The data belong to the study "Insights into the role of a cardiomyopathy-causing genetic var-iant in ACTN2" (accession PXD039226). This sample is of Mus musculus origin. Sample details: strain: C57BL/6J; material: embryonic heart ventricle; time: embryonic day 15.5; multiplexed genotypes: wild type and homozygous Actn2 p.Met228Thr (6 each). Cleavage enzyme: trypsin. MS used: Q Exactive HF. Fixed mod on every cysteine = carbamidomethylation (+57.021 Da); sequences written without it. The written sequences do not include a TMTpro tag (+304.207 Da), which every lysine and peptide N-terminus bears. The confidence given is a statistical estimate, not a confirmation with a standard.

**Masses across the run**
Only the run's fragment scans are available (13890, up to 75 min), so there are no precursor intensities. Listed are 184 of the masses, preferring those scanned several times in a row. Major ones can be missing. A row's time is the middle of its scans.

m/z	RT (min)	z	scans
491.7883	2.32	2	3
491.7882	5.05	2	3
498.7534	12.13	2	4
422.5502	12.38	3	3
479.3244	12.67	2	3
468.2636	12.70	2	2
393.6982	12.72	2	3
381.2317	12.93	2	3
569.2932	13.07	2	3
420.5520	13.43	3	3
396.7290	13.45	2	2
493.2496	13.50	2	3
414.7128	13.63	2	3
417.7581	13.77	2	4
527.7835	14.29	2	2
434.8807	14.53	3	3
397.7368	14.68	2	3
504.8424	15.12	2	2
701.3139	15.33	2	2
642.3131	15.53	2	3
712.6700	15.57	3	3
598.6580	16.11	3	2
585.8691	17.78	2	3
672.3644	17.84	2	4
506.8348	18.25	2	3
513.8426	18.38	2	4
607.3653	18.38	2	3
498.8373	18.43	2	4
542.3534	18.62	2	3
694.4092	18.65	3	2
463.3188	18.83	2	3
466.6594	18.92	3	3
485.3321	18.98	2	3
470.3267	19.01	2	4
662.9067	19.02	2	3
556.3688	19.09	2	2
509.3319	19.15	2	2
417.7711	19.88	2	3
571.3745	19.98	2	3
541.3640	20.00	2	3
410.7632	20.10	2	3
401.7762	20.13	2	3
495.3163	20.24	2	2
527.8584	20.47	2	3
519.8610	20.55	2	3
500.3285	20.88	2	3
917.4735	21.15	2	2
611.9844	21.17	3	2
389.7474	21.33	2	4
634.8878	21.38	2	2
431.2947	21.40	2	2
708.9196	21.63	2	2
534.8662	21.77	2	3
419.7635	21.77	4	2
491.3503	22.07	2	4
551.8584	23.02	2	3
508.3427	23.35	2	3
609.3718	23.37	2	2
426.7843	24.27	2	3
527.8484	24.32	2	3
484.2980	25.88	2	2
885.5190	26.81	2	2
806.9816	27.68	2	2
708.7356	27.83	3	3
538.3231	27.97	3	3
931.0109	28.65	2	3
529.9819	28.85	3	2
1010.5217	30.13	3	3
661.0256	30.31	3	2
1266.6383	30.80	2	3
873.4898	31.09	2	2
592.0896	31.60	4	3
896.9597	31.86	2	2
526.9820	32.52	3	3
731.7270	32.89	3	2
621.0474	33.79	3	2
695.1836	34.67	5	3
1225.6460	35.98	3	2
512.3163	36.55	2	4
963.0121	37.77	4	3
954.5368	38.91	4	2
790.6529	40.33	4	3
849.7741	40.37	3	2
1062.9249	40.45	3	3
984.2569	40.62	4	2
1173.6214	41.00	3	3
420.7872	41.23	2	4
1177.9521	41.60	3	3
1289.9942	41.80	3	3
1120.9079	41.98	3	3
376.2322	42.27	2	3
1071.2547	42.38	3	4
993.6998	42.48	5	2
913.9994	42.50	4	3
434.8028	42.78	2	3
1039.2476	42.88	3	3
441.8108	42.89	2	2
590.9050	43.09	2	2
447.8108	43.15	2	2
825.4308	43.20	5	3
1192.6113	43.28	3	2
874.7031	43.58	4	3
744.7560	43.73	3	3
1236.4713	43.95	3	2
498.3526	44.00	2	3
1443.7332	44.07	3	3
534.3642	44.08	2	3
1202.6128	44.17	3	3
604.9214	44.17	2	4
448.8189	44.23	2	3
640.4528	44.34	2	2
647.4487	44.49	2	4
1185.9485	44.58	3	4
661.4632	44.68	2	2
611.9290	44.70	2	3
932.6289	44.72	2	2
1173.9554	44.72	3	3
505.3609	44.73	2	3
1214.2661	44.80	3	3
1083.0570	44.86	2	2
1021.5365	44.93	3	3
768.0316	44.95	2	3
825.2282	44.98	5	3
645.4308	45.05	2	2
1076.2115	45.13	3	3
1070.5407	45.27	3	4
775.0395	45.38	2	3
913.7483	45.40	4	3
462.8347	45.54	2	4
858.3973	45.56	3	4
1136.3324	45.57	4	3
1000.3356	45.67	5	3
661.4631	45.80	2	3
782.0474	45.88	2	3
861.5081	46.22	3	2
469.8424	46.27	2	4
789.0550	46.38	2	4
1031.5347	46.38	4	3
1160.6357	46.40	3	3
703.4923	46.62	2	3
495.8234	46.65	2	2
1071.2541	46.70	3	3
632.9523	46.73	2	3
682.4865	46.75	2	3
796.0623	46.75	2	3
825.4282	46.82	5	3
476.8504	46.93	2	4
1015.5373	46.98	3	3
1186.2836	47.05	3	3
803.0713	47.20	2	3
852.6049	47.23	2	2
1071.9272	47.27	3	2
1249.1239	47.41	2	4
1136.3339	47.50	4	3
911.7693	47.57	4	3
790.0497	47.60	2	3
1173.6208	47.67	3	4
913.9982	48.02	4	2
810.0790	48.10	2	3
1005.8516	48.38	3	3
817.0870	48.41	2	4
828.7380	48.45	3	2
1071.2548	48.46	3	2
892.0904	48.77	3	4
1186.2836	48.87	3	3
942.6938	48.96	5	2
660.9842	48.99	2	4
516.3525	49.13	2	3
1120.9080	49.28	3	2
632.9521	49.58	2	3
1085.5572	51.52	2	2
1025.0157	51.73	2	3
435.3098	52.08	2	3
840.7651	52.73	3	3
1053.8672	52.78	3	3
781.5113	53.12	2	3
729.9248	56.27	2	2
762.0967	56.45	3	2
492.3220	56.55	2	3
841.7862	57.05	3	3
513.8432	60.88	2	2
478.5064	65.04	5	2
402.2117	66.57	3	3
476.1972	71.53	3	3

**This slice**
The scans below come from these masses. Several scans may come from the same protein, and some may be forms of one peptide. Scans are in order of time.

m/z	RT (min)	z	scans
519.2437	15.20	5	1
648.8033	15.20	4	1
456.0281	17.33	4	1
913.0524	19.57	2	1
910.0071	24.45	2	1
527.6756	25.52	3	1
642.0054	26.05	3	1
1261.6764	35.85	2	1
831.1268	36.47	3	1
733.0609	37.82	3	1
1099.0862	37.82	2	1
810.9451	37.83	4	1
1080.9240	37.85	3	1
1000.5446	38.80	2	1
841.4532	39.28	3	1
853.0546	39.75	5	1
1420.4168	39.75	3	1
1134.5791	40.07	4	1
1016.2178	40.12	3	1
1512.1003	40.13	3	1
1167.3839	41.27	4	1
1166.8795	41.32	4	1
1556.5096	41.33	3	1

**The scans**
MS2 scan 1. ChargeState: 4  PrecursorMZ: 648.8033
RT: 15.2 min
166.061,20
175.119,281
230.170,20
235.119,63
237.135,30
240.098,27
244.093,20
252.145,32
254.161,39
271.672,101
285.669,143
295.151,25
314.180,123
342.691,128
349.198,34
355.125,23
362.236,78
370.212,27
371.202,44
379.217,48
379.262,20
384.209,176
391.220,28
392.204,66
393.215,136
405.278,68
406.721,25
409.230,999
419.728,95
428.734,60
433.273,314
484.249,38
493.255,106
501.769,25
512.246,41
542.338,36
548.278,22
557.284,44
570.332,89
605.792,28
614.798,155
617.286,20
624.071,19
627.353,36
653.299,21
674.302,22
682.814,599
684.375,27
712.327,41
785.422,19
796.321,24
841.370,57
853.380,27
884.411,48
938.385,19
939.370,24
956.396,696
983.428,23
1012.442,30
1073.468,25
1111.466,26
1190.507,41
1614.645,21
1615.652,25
Suggested sequence: GAHGGTAEQDPREEAEEDPHR
Probability: 0.99
From: Band 4.1-like protein 2 (Epb41l2, O70318)
Fragment ions: y1 (175.119), y3 (409.230), y5 (653.299), y7 (853.380), y9 (1111.466), y11++ (682.814), y17++ (983.428), b1 (362.236), b2 (433.273), b3 (570.332), b3++ (285.669), b4 (627.353), b4++ (314.180), b5 (684.375), b5++ (342.691), b6 (785.422), b6++ (393.215), b7++ (428.734), b8++ (493.255), b9++ (557.284), b10++ (614.798), y2-NH3 (295.151), y3-H2O (391.220), y3-NH3 (392.204), y11-NH3++ (674.302), b6-H2O++ (384.209), b7-H2O++ (419.728), b8-H2O++ (484.249), b9-H2O++ (548.278), b10-H2O++ (605.792), a2 (405.278), a3 (542.338), internal PH (235.119), internal QD (244.093), internal PR (254.161), internal PREE (512.246), internal PREEAE (712.327)

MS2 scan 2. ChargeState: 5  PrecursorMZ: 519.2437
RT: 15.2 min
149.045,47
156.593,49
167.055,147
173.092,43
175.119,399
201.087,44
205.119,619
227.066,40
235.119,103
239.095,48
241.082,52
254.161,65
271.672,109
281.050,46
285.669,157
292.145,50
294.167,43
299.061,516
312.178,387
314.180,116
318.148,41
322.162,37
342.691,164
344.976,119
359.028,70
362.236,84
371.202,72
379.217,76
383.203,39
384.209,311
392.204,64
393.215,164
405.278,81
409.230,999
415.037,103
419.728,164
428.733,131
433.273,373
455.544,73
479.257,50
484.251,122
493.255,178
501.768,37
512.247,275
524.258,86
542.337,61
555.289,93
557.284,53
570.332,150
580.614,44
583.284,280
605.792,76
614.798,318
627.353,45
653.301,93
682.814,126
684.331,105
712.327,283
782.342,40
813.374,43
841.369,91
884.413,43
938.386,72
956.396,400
The same neutral mass as scan 1, in a different charge state and at about the same time. Recurring here: that scan's b7++, b8++, b9++, b10++, y1, y3, y5 and y11++.
Suggested sequence: GAHGGTAEQDPREEAEEDPHR
Probability: 0.99
From: Band 4.1-like protein 2 (Epb41l2, O70318)
Fragment ions: y1 (175.119), y2 (312.178), y2++ (156.593), y3 (409.230), y3++ (205.119), y4 (524.258), y5 (653.301), y6 (782.342), y11++ (682.814), y11+++ (455.544), b1 (362.236), b2 (433.273), b3 (570.332), b3++ (285.669), b4 (627.353), b4++ (314.180), b5++ (342.691), b6++ (393.215), b7++ (428.733), b8++ (493.255), b9++ (557.284), b10++ (614.798), b14+++ (580.614), y2-H2O (294.167), y3-NH3 (392.204), y5-H2O++ (318.148), b6-H2O++ (384.209), b7-H2O++ (419.728), b8-H2O++ (484.251), b10-H2O++ (605.792), a2 (405.278), a3 (542.337), internal TA (173.092), internal AE (201.087), internal PH (235.119), internal PR (254.161), internal PRE (383.203), internal PREE (512.247), internal PREEA (583.284), internal PREEAE (712.327)

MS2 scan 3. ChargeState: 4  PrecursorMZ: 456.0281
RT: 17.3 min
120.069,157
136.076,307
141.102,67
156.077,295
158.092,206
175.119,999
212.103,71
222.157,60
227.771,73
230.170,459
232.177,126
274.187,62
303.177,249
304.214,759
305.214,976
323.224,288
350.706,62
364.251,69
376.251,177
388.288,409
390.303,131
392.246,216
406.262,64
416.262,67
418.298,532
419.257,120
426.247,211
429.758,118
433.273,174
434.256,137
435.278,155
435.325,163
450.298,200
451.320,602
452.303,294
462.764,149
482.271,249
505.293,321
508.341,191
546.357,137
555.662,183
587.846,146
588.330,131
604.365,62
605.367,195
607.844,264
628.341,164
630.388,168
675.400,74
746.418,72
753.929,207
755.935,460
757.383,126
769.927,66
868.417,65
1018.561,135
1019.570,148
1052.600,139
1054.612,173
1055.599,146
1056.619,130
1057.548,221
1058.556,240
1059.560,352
Suggested sequence: SVRPNLQDKR
Probability: 0.95
From: Sorbin and SH3 domain-containing protein 2 (Sorbs2, Q3UTJ2)
Fragment ions: y1 (175.119), y2++ (304.214), y7++ (587.846), b1 (392.246), b5++ (429.758), b8++ (607.844), y1-NH3 (158.092), b3-NH3 (630.388), a1 (364.251), tag ion (305.214)

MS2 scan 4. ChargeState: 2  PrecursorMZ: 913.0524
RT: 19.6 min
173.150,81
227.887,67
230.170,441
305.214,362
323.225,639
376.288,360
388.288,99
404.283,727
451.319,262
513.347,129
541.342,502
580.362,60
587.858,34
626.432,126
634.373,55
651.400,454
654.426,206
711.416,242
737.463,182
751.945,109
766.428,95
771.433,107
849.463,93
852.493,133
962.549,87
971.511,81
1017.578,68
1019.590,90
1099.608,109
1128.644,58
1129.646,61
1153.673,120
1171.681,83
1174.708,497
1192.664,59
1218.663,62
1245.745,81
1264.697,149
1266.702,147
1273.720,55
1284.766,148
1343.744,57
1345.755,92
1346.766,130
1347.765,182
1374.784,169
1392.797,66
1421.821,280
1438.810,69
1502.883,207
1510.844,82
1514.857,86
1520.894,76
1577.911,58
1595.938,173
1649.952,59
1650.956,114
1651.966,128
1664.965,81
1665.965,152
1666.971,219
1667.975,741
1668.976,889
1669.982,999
Suggested sequence: VALSALLDSAEK
Probability: 0.20
Competing matches: VALSALLSDAEK 0.15
From: Protein unc-80 homolog (Unc80, Q8BLN6), if the peptide is right
Fragment ions (best match): y1 (451.319), y2 (580.362), y3 (651.400), y11 (1421.821), y11++ (711.416), b1 (404.283), b9 (1174.708), b10 (1245.745), b11 (1374.784), y3-NH3 (634.373), a1 (376.288), tag ion (305.214)

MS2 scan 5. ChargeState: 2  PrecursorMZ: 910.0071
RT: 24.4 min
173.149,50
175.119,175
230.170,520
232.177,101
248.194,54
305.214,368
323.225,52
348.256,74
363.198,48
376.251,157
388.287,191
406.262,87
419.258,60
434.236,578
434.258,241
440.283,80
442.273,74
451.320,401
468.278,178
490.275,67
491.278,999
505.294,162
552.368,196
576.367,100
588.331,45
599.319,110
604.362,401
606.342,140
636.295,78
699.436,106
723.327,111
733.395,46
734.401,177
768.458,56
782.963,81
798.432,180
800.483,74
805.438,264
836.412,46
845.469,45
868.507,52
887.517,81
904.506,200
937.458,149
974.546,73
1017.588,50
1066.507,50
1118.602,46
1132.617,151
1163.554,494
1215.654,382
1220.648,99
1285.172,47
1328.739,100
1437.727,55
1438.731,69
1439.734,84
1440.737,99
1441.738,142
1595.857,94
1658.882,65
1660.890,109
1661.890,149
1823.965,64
Suggested sequence: ADLPGSSSTFTK
Probability: 0.99
From: Sorbin and SH3 domain-containing protein 2 (Sorbs2, Q3UTJ2)
Fragment ions: y1 (451.320), y2 (552.368), y3 (699.436), y4 (800.483), y5 (887.517), y6 (974.546), y8 (1118.602), y9 (1215.654), y10 (1328.739), b1 (376.251), b2 (491.278), b3 (604.362), b6 (845.469), a1 (348.256), a3 (576.367), tag ion (305.214)

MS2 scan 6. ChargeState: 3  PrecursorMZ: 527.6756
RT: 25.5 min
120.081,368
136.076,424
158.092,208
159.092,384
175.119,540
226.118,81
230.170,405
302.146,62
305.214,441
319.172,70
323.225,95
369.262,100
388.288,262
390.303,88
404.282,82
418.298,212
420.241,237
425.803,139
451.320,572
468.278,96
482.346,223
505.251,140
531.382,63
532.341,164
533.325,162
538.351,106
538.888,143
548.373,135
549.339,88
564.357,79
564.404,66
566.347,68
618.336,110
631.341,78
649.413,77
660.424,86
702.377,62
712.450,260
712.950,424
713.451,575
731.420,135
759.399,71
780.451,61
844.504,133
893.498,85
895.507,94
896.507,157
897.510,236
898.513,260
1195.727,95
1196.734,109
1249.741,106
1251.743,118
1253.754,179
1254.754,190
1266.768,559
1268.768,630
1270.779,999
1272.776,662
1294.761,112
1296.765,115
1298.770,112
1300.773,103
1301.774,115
Suggested sequence: KILLWSGR
Probability: 0.99
From: Protein FAM162A (Fam162a, Q9D6U8)
Fragment ions: y1 (175.119), y3 (319.172), y4 (505.251), y5 (618.336), y6 (731.420), y7 (844.504), b1++ (369.262), b2++ (425.803), b3++ (482.346), b4++ (538.888), y1-NH3 (158.092), y3-NH3 (302.146), imm(W) (159.092), tag ion (305.214)

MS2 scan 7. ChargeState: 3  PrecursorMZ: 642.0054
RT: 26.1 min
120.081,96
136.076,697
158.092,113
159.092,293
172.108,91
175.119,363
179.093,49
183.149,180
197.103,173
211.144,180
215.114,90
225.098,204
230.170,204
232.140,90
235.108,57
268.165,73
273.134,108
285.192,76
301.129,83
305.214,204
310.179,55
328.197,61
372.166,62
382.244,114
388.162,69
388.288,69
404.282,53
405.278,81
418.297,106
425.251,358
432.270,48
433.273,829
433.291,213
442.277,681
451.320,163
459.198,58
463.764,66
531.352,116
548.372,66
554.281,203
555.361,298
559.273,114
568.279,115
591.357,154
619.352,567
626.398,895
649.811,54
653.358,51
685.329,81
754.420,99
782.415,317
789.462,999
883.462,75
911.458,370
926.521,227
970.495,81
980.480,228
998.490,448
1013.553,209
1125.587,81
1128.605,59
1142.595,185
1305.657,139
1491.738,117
Suggested sequence: QWYESHYALPLGR
Probability: 0.99
From: Small ribosomal subunit protein eS8 (Rps8, P62242)
Fragment ions: y1 (175.119), y2 (232.140), y4 (442.277), y5 (555.361), y6 (626.398), y7 (789.462), y8 (926.521), y8++ (463.764), y9 (1013.553), y10 (1142.595), y11 (1305.657), y12 (1491.738), b1 (433.273), b2 (619.352), b3 (782.415), b4 (911.458), b5 (998.490), b6++ (568.279), b7++ (649.811), b8++ (685.329), y1-NH3 (158.092), y2-NH3 (215.114), y3-NH3 (328.197), y4-NH3 (425.251), b5-H2O (980.480), b6-H2O++ (559.273), a1 (405.278), a2 (591.357), a3 (754.420), a4 (883.462), a5 (970.495), internal LP-CO (183.149), internal SH-CO (197.103), internal LP (211.144), internal SH (225.098), internal YA (235.108), internal PLG (268.165), internal HY-CO (273.134), internal HY (301.129), internal HYA (372.166), internal SHY (388.162), internal SHYA (459.198), imm(Y) (136.076), imm(W) (159.092), tag ion (305.214)

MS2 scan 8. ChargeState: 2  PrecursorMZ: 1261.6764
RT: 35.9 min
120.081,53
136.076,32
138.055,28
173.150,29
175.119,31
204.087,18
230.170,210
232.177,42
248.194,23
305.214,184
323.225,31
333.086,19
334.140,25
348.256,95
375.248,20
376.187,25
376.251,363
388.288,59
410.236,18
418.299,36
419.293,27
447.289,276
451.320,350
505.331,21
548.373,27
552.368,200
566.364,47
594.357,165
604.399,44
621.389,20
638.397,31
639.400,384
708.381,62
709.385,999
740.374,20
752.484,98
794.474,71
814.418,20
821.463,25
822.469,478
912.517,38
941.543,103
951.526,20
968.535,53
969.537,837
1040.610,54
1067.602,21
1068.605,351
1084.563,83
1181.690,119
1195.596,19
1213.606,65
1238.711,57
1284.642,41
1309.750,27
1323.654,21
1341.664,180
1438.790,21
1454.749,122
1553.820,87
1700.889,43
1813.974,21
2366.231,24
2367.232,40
Suggested sequence: AAFDIFVLGAEDGCISTK
Probability: 0.99
From: Troponin C, slow skeletal and cardiac muscles (Tnnc1, P19123)
Fragment ions: y1 (451.320), y2 (552.368), y3 (639.400), y4 (752.484), y5 (912.517), y7 (1084.563), y8 (1213.606), y9 (1284.642), y10 (1341.664), y11 (1454.749), y13 (1700.889), y14 (1813.974), b1 (376.251), b2 (447.289), b3 (594.357), b4 (709.385), b5 (822.469), b6 (969.537), b7 (1068.605), b8 (1181.690), b9 (1238.711), b10 (1309.750), b11 (1438.790), b12 (1553.820), y3-H2O (621.389), y8-H2O (1195.596), y10-H2O (1323.654), b6-H2O (951.526), a1 (348.256), a2 (419.293), a3 (566.364), a5 (794.474), a6 (941.543), a7 (1040.610), internal DGC (333.086), internal AFD (334.140), internal FDI (376.187), imm(F) (120.081), tag ion (305.214)

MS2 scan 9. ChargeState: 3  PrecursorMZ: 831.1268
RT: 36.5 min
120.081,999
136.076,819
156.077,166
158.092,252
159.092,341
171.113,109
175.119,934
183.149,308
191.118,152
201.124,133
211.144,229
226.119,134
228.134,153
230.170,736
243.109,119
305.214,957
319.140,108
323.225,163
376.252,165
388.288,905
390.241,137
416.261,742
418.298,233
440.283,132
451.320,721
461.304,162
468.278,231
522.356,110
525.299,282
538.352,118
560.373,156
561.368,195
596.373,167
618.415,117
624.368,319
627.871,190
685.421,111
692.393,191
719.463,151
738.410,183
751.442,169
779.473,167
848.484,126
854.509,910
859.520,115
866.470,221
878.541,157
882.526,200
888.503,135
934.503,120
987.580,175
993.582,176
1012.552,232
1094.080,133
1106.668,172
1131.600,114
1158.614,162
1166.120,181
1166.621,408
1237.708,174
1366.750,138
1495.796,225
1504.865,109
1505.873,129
Suggested sequence: YGVNQLEEMLRPLVEAGLR
Probability: 0.99
From: Delta-aminolevulinic acid dehydratase (Alad, P10518)
Fragment ions: y1 (175.119), y4 (416.261), y8 (854.509), y11++ (627.871), y12++ (692.393), y16++ (934.503), y18++ (1012.552), b1 (468.278), b2 (525.299), b3 (624.368), b4 (738.410), b5 (866.470), y1-NH3 (158.092), y9-NH3 (993.582), y10-NH3 (1106.668), y11-NH3 (1237.708), y12-NH3 (1366.750), y13-NH3 (1495.796), b17-NH3++ (1094.080), a1 (440.283), a3 (596.373), imm(Y) (136.076), tag ion (305.214)

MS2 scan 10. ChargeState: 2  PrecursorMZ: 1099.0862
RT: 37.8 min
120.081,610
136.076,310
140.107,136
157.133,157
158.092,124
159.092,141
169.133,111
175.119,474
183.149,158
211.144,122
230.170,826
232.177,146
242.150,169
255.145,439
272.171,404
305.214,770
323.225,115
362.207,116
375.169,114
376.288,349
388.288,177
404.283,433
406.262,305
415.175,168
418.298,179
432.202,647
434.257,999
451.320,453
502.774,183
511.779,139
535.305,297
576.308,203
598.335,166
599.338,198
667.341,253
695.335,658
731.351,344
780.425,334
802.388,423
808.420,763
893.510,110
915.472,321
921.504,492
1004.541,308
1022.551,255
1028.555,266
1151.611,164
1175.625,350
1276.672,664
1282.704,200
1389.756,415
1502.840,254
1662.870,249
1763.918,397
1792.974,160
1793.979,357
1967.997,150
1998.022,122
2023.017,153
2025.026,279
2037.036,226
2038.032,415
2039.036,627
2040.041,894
Suggested sequence: ETCLITFLLAGIECPR
Probability: 0.99
From: Staphylococcal nuclease domain-containing protein 1 (Snd1, Q78PY7)
Fragment ions: y1 (175.119), y2 (272.171), y3 (432.202), y6 (731.351), y7 (802.388), y8 (915.472), y9 (1028.555), y10 (1175.625), y11 (1276.672), y12 (1389.756), y13 (1502.840), y14 (1662.870), y15 (1763.918), b1 (434.257), b2 (535.305), b3 (695.335), b4 (808.420), b5 (921.504), b6 (1022.551), b8 (1282.704), y1-NH3 (158.092), y2-NH3 (255.145), y3-NH3 (415.175), b6-H2O (1004.541), b7-H2O (1151.611), a1 (406.262), a3 (667.341), a4 (780.425), a5 (893.510), internal LAG (242.150), internal ITF (362.207), internal TCL (375.169), imm(F) (120.081), tag ion (305.214)

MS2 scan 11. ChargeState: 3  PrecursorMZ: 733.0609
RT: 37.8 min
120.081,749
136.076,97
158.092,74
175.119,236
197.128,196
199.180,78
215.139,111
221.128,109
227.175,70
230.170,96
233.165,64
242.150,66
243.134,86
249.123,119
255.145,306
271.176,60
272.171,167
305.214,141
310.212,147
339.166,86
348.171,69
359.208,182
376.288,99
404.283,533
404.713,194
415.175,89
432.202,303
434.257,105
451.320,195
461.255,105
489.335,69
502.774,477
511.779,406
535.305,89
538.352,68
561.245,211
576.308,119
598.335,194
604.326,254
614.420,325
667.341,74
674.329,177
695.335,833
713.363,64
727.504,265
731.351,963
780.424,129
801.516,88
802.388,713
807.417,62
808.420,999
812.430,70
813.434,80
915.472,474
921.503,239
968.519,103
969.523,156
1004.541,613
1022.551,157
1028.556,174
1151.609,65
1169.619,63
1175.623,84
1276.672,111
The same neutral mass as scan 10, at another charge and at about the same time. Shared peaks include scan 10's y2, y3, y6, y7, y8, y9, y10 and y11.
Suggested sequence: ETCLITFLLAGIECPR
Probability: 0.99
From: Staphylococcal nuclease domain-containing protein 1 (Snd1, Q78PY7)
Fragment ions: y1 (175.119), y2 (272.171), y3 (432.202), y4 (561.245), y5 (674.329), y6 (731.351), y7 (802.388), y8 (915.472), y9 (1028.556), y10 (1175.623), y11 (1276.672), b1 (434.257), b2 (535.305), b3 (695.335), b4 (808.420), b5 (921.503), b6 (1022.551), b7 (1169.619), y1-NH3 (158.092), y2-NH3 (255.145), y3-NH3 (415.175), b6-H2O (1004.541), b7-H2O (1151.609), a3 (667.341), a4 (780.424), internal IT-H2O (197.128), internal LI-CO (199.180), internal IT (215.139), internal TF-CO (221.128), internal LI (227.175), internal LAG (242.150), internal IE (243.134), internal TF (249.123), imm(F) (120.081), tag ion (305.214)

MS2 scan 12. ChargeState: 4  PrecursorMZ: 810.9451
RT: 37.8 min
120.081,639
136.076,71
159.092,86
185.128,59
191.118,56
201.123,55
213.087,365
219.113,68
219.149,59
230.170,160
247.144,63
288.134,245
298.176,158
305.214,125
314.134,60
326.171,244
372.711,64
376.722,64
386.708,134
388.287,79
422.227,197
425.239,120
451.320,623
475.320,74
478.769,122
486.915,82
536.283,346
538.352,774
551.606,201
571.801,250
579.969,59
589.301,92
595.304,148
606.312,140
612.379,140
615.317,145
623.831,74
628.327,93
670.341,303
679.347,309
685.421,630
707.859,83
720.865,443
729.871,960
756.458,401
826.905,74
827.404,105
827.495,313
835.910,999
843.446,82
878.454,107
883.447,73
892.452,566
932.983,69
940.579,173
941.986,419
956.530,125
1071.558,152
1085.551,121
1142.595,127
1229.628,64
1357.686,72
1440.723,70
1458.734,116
Suggested sequence: GIHCAIDASQTPDIVFASILAAFSK
Probability: 0.99
From: Adenylate kinase 2, mitochondrial (Ak2, Q9WTP6)
Fragment ions: y1 (451.320), y2 (538.352), y3 (685.421), y4 (756.458), y5 (827.495), y6 (940.579), b2 (475.320), b3 (612.379), b4++ (386.708), b5 (843.446), b5++ (422.227), b6 (956.530), b6++ (478.769), b7 (1071.558), b7++ (536.283), b8 (1142.595), b8++ (571.801), b9 (1229.628), b9++ (615.317), b10 (1357.686), b10++ (679.347), b11 (1458.734), b11++ (729.871), b13++ (835.910), b14++ (892.452), b15++ (941.986), b9-H2O++ (606.312), b10-H2O++ (670.341), b11-H2O (1440.723), b11-H2O++ (720.865), b13-H2O++ (826.905), b13-NH3++ (827.404), b14-H2O++ (883.447), b15-H2O++ (932.983), b18-H2O++ (1085.551), internal AI (185.128), internal FA-CO (191.118), internal SI (201.123), internal PD (213.087), internal FA (219.113), internal VF-CO (219.149), internal VF (247.144), internal TPD (314.134), internal PDI (326.171), internal PDIV (425.239), imm(F) (120.081), tag ion (305.214)

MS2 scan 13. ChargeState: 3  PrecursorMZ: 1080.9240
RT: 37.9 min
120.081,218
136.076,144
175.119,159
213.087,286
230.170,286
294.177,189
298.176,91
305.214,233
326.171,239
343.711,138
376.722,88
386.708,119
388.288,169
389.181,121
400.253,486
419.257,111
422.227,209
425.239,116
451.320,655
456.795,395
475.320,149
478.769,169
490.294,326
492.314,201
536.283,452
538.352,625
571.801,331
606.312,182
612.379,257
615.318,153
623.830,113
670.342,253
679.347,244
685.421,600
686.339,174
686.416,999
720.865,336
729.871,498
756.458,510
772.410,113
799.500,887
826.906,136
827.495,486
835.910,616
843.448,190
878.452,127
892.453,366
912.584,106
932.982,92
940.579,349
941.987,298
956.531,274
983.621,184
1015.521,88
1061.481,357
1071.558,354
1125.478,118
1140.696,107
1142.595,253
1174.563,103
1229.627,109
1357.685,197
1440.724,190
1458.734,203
Same neutral mass as scan 12, at another charge and at about the same time. Shared peaks include scan 12's b14++, b15++, y1, y2, y3, y4, y5 and y6.
Suggested sequence: GIHCAIDASQTPDIVFASILAAFSK
Probability: 0.99
From: Adenylate kinase 2, mitochondrial (Ak2, Q9WTP6)
Fragment ions: y1 (451.320), y2 (538.352), y3 (685.421), y4 (756.458), y5 (827.495), y6 (940.579), y8 (1140.696), b2 (475.320), b3 (612.379), b4 (772.410), b4++ (386.708), b5 (843.448), b5++ (422.227), b6 (956.531), b6++ (478.769), b7 (1071.558), b7++ (536.283), b8 (1142.595), b8++ (571.801), b9 (1229.627), b9++ (615.318), b10 (1357.685), b10++ (679.347), b11 (1458.734), b11++ (729.871), b13++ (835.910), b14++ (892.453), b15++ (941.987), b16++ (1015.521), b9-H2O++ (606.312), b10-H2O++ (670.342), b11-H2O (1440.724), b11-H2O++ (720.865), b13-H2O++ (826.906), b15-H2O++ (932.982), internal PD (213.087), internal PDI (326.171), internal PDIV (425.239), imm(F) (120.081), tag ion (305.214)

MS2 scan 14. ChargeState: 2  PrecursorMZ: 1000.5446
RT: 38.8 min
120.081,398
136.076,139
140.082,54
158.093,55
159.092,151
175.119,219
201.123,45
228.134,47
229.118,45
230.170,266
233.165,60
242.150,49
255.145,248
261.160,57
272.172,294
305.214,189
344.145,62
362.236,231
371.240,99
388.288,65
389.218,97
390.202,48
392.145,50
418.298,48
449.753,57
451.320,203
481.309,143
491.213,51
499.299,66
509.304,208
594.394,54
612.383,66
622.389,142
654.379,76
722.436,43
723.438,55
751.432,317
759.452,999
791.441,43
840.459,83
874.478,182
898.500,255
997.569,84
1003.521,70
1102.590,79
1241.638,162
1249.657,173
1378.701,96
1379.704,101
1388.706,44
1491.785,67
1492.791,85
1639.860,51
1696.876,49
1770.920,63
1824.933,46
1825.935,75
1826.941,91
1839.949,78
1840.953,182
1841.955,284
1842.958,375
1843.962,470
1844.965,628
Suggested sequence: GFLEFVEDFIQVPR
Probability: 0.99
From: RNA-binding protein FXR1 (Fxr1, Q61584)
Fragment ions: y1 (175.119), y2 (272.172), y3 (371.240), y4 (499.299), y5 (612.383), y6 (759.452), y7 (874.478), y8 (1003.521), y9 (1102.590), y10 (1249.657), y11 (1378.701), y12 (1491.785), b1 (362.236), b2 (509.304), b3 (622.389), b4 (751.432), b5 (898.500), b6 (997.569), b8 (1241.638), b9 (1388.706), y1-NH3 (158.093), y2-NH3 (255.145), a2 (481.309), a3 (594.394), a4 (723.438), internal VE-CO (201.123), internal QV (228.134), internal VE (229.118), internal FL-CO (233.165), internal IQ (242.150), internal FL (261.160), internal VED (344.145), internal FIQ (389.218), internal FLE (390.202), internal EDF (392.145), internal FVED (491.213), imm(F) (120.081), tag ion (305.214), y11 isotope (1379.704), y12 isotope (1492.791)

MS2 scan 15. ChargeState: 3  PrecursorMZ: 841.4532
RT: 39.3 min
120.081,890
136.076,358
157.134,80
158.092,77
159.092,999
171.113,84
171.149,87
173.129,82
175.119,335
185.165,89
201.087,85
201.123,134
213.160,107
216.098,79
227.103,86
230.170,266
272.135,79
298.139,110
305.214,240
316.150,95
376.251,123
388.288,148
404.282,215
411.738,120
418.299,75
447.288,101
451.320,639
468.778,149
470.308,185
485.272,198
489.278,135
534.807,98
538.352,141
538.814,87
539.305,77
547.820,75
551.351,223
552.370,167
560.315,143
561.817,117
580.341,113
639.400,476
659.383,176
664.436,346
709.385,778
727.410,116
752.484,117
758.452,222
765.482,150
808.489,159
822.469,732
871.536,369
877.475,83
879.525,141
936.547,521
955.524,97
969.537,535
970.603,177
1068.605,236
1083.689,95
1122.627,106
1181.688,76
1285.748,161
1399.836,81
The same neutral mass as scan 8, at another charge, but 3 min later. Shared peaks include that scan's b5, b6, b7, b8, y1, y2, y3 and y4.
Suggested sequence: AAFDIFVLGAEDGCISTK
Probability: 0.99
From: Troponin C, slow skeletal and cardiac muscles (Tnnc1, P19123)
Fragment ions: y1 (451.320), y2 (552.370), y3 (639.400), y4 (752.484), y6++ (485.272), b1 (376.251), b2 (447.288), b4 (709.385), b5 (822.469), b6 (969.537), b7 (1068.605), b8 (1181.688), imm(F) (120.081), tag ion (305.214)

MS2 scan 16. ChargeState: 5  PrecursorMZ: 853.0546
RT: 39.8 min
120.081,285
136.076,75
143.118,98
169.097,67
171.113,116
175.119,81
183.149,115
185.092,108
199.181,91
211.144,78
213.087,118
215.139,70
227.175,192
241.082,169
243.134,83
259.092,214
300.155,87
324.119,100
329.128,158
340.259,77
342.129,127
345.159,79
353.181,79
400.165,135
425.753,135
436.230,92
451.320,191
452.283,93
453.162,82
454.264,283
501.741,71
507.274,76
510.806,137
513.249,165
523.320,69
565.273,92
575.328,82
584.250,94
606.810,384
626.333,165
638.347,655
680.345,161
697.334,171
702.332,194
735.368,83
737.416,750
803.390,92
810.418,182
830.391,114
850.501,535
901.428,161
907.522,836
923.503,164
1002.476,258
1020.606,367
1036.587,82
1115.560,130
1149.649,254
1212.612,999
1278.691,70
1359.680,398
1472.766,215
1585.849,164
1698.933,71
Suggested sequence: FADVLGLEEETLGSVPSPACALLLLFPLTAQHENFR as its M+2 isotope
Probability: 0.99
From: Ubiquitin carboxyl-terminal hydrolase isozyme L1 (Uchl1, Q9R0P9)
Fragment ions: y1 (175.119), y3 (436.230), y4 (565.273), y5 (702.332), y6 (830.391), y7 (901.428), y8 (1002.476), y8++ (501.741), y9 (1115.560), y10 (1212.612), y10++ (606.810), y11 (1359.680), y11++ (680.345), y12 (1472.766), y13 (1585.849), y14 (1698.933), b1 (452.283), b2 (523.320), b3 (638.347), b4 (737.416), b5 (850.501), b6 (907.522), b7 (1020.606), b8 (1149.649), b9 (1278.691), internal LG-CO (143.118), internal PA (169.097), internal LG (171.113), internal PL-CO (183.149), internal PS (185.092), internal LL-CO (199.181), internal PL (211.144), internal TL (215.139), internal LL (227.175), internal EE-H2O (241.082), internal LE (243.134), internal EE (259.092), internal GLE (300.155), internal PAC (329.128), internal LLL (340.259), internal CAL (345.159), internal PSPA (353.181), internal PACA (400.165), internal PACAL (513.249), internal PSPACA (584.250), internal PACALL (626.333), imm(F) (120.081)

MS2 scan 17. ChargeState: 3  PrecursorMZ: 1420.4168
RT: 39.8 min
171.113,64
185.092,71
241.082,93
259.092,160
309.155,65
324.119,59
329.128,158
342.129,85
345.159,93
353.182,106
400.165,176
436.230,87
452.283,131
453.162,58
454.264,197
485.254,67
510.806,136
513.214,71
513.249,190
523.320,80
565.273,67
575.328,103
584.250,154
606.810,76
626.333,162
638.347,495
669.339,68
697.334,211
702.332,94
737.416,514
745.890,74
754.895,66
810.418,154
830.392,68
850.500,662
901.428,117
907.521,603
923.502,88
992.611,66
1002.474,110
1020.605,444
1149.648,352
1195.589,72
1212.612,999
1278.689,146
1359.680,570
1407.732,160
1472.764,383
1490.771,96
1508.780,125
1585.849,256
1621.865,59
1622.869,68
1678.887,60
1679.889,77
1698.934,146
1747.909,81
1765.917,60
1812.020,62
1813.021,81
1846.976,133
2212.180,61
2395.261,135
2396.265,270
Suggested sequence: FADVLGLEEETLGSVPSPACALLLLFPLTAQHENFR
Probability: 0.99
From: Ubiquitin carboxyl-terminal hydrolase isozyme L1 (Uchl1, Q9R0P9)
Fragment ions: y3 (436.230), y4 (565.273), y5 (702.332), y6 (830.392), y7 (901.428), y8 (1002.474), y10 (1212.612), y10++ (606.810), y11 (1359.680), y12 (1472.764), y13 (1585.849), y14 (1698.934), y15 (1812.020), y21 (2395.261), b1 (452.283), b2 (523.320), b3 (638.347), b4 (737.416), b5 (850.500), b6 (907.521), b7 (1020.605), b8 (1149.648), b9 (1278.689), b10 (1407.732), b11 (1508.780), b12 (1621.865), b13 (1678.887), b14 (1765.917), y10-NH3 (1195.589), b11-H2O (1490.771), b14-H2O (1747.909), b15-H2O (1846.976), a7 (992.611), internal LG (171.113), internal PS (185.092), internal EE-H2O (241.082), internal EE (259.092), internal PAC (329.128), internal CAL (345.159), internal PSPA (353.182), internal PACA (400.165), internal PSPAC (513.214), internal PACAL (513.249), internal PSPACA (584.250), internal PACALL (626.333), b12 isotope (1622.869), b13 isotope (1679.889), y15 isotope (1813.021), y21 isotope (2396.265)

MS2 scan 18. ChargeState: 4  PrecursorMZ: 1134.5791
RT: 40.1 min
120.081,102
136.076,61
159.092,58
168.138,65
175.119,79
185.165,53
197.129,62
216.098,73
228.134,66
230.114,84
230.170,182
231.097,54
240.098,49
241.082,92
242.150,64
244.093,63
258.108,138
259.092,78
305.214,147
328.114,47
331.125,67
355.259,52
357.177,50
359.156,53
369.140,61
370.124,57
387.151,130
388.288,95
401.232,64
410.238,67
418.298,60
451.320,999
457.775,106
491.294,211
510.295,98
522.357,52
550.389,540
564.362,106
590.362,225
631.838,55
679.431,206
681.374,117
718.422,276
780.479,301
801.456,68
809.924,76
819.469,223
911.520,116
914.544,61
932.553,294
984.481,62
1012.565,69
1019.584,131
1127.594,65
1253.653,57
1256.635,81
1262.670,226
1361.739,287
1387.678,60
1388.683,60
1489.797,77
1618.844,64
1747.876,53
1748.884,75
Suggested sequence: WVQTLSDQVQEELQSSQVTQELTALMEDTMTEVK as its M+2 isotope
Probability: 0.95
From: Apolipoprotein E (Apoe, P08226)
Fragment ions: y1 (451.320), y2 (550.389), y3 (679.431), y4 (780.479), y5 (911.520), y6 (1012.565), y7 (1127.594), y8 (1256.635), y9 (1387.678), b1 (491.294), b2 (590.362), b3 (718.422), b4 (819.469), b5 (932.553), b6 (1019.584), b8 (1262.670), b9 (1361.739), b10 (1489.797), b11 (1618.844), b12 (1747.876), b4-H2O (801.456), b5-H2O (914.544), internal QS (216.098), internal VQ (228.134), internal QT (230.114), internal TE (231.097), internal QE-H2O (240.098), internal EE-H2O (241.082), internal LQ (242.150), internal DQ (244.093), internal QE (258.108), internal EE (259.092), internal SDQ (331.125), internal VQE (357.177), internal TQE (359.156), internal QEE-H2O (369.140), internal QEE (387.151), imm(W) (159.092), tag ion (305.214), y9 isotope (1388.683), b12 isotope (1748.884)

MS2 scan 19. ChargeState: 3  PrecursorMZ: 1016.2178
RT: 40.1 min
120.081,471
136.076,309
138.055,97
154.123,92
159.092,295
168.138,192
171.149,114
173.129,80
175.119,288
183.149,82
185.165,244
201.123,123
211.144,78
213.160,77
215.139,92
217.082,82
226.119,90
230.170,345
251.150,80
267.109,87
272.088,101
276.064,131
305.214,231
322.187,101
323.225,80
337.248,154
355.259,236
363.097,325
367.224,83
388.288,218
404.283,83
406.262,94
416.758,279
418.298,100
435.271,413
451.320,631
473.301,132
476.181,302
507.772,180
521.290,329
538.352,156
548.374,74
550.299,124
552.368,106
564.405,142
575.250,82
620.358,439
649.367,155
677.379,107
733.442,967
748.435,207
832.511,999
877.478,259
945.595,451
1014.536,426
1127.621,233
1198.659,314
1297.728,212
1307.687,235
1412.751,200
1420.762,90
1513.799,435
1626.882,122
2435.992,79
Suggested sequence: TDVLVLSCDLITDVALHEVVDLFR
Probability: 0.99
From: Translation initiation factor eIF2B subunit gamma (Eif2b3, B1AUN2)
Fragment ions: y1 (175.119), y2 (322.187), y3 (435.271), y4 (550.299), y5 (649.367), y6 (748.435), y7 (877.478), y8 (1014.536), y8++ (507.772), y9 (1127.621), y10 (1198.659), y11 (1297.728), y12 (1412.751), y13 (1513.799), y14 (1626.882), b1 (406.262), b2 (521.290), b3 (620.358), b4 (733.442), b5 (832.511), b6 (945.595), b9 (1307.687), b10 (1420.762), internal LS-CO (173.129), internal VL-CO (185.165), internal LS (201.123), internal VL (213.160), internal IT (215.139), internal TD (217.082), internal LH (251.150), internal HE (267.109), internal CD (276.064), internal SCD (363.097), internal LSCD (476.181), imm(F) (120.081), tag ion (305.214)

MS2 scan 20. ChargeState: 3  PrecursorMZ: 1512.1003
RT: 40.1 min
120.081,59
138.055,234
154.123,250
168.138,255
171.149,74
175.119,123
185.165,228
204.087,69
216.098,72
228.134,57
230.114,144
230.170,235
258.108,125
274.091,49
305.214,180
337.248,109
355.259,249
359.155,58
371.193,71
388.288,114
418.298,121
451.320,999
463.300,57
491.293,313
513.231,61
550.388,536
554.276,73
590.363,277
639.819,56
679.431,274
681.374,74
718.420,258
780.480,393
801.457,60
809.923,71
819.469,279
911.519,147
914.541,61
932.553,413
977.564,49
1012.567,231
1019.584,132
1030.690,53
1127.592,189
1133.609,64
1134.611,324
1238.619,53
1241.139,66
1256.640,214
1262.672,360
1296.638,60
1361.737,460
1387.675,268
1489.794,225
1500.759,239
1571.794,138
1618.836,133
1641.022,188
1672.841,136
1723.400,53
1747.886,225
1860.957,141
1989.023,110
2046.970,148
Suggested sequence: WVQTLSDQVQEELQSSQVTQELTALMEDTMTEVK as its M+1 isotope
Probability: 0.98
From: Apolipoprotein E (Apoe, P08226)
Fragment ions: y1 (451.320), y2 (550.388), y3 (679.431), y4 (780.480), y5 (911.519), y6 (1012.567), y7 (1127.592), y8 (1256.640), y9 (1387.675), y10 (1500.759), y11 (1571.794), y12 (1672.841), b1 (491.293), b2 (590.363), b3 (718.420), b4 (819.469), b5 (932.553), b6 (1019.584), b7 (1134.611), b8 (1262.672), b9 (1361.737), b10 (1489.794), b11 (1618.836), b12 (1747.886), b13 (1860.957), b14 (1989.023), y8-H2O (1238.619), b4-H2O (801.457), b5-H2O (914.541), a1 (463.300), internal QS (216.098), internal VQ (228.134), internal QT (230.114), internal QE (258.108), internal TQE (359.155), internal ELQ (371.193), tag ion (305.214)

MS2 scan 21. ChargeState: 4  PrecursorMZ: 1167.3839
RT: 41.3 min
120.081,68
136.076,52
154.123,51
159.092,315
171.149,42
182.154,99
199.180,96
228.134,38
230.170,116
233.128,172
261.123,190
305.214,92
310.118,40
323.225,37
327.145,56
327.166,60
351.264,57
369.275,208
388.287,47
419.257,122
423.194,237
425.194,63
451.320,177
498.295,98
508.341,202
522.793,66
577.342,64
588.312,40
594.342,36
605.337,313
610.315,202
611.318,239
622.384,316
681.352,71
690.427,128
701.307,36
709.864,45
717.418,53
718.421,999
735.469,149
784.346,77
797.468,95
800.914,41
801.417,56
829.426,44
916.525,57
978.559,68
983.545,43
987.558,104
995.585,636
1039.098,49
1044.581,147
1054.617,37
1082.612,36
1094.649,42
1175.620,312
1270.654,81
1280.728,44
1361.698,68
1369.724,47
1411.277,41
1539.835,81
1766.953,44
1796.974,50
Suggested sequence: NWIPTAGMWGTVGAVGLVWATDWRLILDWVPYINGK as its M+2 isotope
Probability: 0.90
From: Cytochrome b-c1 complex subunit 10 (Uqcr11, Q9CPX8)
Fragment ions: y1 (451.320), y2 (508.341), y3 (622.384), y4 (735.469), y6 (995.585), y6++ (498.295), y7 (1094.649), y8 (1280.728), y14++ (1039.098), b1 (419.257), b2 (605.337), b3 (718.421), b5 (916.525), b6 (987.558), b7 (1044.581), b8 (1175.620), b9 (1361.698), y6-NH3 (978.559), b2-NH3 (588.312), b4-H2O (797.468), a2 (577.342), a3 (690.427), internal IN (228.134), internal PY-CO (233.128), internal PY (261.123), internal PTAG (327.166), imm(Y) (136.076), imm(W) (159.092), tag ion (305.214)

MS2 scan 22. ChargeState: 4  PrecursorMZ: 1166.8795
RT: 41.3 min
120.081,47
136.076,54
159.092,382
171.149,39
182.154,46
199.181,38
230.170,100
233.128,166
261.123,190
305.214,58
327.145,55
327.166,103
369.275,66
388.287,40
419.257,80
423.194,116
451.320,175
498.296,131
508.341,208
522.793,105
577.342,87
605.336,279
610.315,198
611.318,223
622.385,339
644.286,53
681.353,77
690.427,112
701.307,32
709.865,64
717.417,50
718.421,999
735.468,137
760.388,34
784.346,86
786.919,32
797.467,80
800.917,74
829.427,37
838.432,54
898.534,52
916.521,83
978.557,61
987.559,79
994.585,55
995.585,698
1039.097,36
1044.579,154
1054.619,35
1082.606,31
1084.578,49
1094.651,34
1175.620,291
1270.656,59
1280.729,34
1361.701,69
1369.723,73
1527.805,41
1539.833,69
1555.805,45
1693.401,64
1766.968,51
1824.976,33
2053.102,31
Suggested sequence: NWIPTAGMWGTVGAVGLVWATDWRLILDWVPYINGK
Probability: 0.90
From: Cytochrome b-c1 complex subunit 10 (Uqcr11, Q9CPX8)
Fragment ions: y1 (451.320), y2 (508.341), y3 (622.385), y4 (735.468), y5 (898.534), y6 (995.585), y6++ (498.296), y7 (1094.651), y8 (1280.729), y14++ (1039.097), b1 (419.257), b2 (605.336), b3 (718.421), b5 (916.521), b6 (987.559), b7 (1044.579), b8 (1175.620), b9 (1361.701), y6-NH3 (978.557), b4-H2O (797.467), a2 (577.342), a3 (690.427), internal PY-CO (233.128), internal PY (261.123), internal PTAG (327.166), internal PTAGMW (644.286), imm(Y) (136.076), imm(W) (159.092), tag ion (305.214)

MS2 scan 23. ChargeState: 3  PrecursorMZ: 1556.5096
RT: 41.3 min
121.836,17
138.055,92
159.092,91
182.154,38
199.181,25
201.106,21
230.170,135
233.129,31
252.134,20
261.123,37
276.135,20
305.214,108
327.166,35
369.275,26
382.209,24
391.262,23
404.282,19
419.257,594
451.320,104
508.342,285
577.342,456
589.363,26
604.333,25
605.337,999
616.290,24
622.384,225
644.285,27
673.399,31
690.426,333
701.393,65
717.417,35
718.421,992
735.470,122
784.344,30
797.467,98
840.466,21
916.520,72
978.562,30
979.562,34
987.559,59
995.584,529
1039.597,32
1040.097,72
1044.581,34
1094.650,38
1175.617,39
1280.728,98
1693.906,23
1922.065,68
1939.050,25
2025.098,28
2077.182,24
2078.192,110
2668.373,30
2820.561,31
Suggested sequence: NWIPTAGMWGTVGAVGLVWATDWRLILDWVPYINGK as its M+3 isotope
Probability: 0.90
From: Cytochrome b-c1 complex subunit 10 (Uqcr11, Q9CPX8)
Fragment ions: y1 (451.320), y2 (508.342), y3 (622.384), y4 (735.470), y6 (995.584), y7 (1094.650), y8 (1280.728), y14 (2077.182), b1 (419.257), b2 (605.337), b3 (718.421), b5 (916.520), b6 (987.559), b7 (1044.581), b8 (1175.617), y6-NH3 (978.562), b3-NH3 (701.393), b4-H2O (797.467), a1 (391.262), a2 (577.342), a3 (690.426), internal PY-CO (233.129), internal PY (261.123), internal PTAG (327.166), internal PTAGMW (644.285), imm(W) (159.092), tag ion (305.214), y6-NH3 isotope (979.562), y14 isotope (2078.192)

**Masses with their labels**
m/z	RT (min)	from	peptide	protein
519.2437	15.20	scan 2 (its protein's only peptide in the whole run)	GAHGGTAEQDPREEAEEDPHR	Epb41l2 (rests on one peptide)
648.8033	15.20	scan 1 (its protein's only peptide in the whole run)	GAHGGTAEQDPREEAEEDPHR	Epb41l2 (rests on one peptide)
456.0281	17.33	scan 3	SVRPNLQDKR	Sorbs2
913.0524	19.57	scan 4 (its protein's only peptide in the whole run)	VALSALLDSAEK (only a guess)	Unc80, if the peptide is right (rests on one peptide)
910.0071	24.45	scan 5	ADLPGSSSTFTK	Sorbs2
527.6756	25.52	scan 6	KILLWSGR	Fam162a
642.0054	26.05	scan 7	QWYESHYALPLGR	Rps8
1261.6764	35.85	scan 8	AAFDIFVLGAEDGCISTK	Tnnc1
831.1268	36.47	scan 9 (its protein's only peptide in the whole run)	YGVNQLEEMLRPLVEAGLR	Alad (rests on one peptide)
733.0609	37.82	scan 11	ETCLITFLLAGIECPR	Snd1
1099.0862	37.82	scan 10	ETCLITFLLAGIECPR	Snd1
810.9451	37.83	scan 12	GIHCAIDASQTPDIVFASILAAFSK	Ak2
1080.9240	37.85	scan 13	GIHCAIDASQTPDIVFASILAAFSK	Ak2
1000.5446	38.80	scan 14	GFLEFVEDFIQVPR	Fxr1
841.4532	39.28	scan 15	AAFDIFVLGAEDGCISTK	Tnnc1
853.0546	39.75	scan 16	FADVLGLEEETLGSVPSPACALLLLFPLTAQHENFR as its M+2 isotope	Uchl1
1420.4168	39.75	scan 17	FADVLGLEEETLGSVPSPACALLLLFPLTAQHENFR	Uchl1
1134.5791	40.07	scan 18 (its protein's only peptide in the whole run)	WVQTLSDQVQEELQSSQVTQELTALMEDTMTEVK as its M+2 isotope	Apoe (rests on one peptide)
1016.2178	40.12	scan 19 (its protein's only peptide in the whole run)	TDVLVLSCDLITDVALHEVVDLFR	Eif2b3 (rests on one peptide)
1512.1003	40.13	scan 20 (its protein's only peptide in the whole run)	WVQTLSDQVQEELQSSQVTQELTALMEDTMTEVK as its M+1 isotope	Apoe (rests on one peptide)
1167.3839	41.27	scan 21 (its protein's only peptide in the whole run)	NWIPTAGMWGTVGAVGLVWATDWRLILDWVPYINGK as its M+2 isotope	Uqcr11 (rests on one peptide)
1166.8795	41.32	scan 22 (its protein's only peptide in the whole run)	NWIPTAGMWGTVGAVGLVWATDWRLILDWVPYINGK	Uqcr11 (rests on one peptide)
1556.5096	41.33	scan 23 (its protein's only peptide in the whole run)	NWIPTAGMWGTVGAVGLVWATDWRLILDWVPYINGK as its M+3 isotope	Uqcr11 (rests on one peptide)

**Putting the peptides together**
- Scans 3 and 5: 2 peptides of Sorbin and SH3 domain-containing protein 2 (Sorbs2, Q3UTJ2). These scans cover residues 72-81 and 362-373 of its 1180 residues.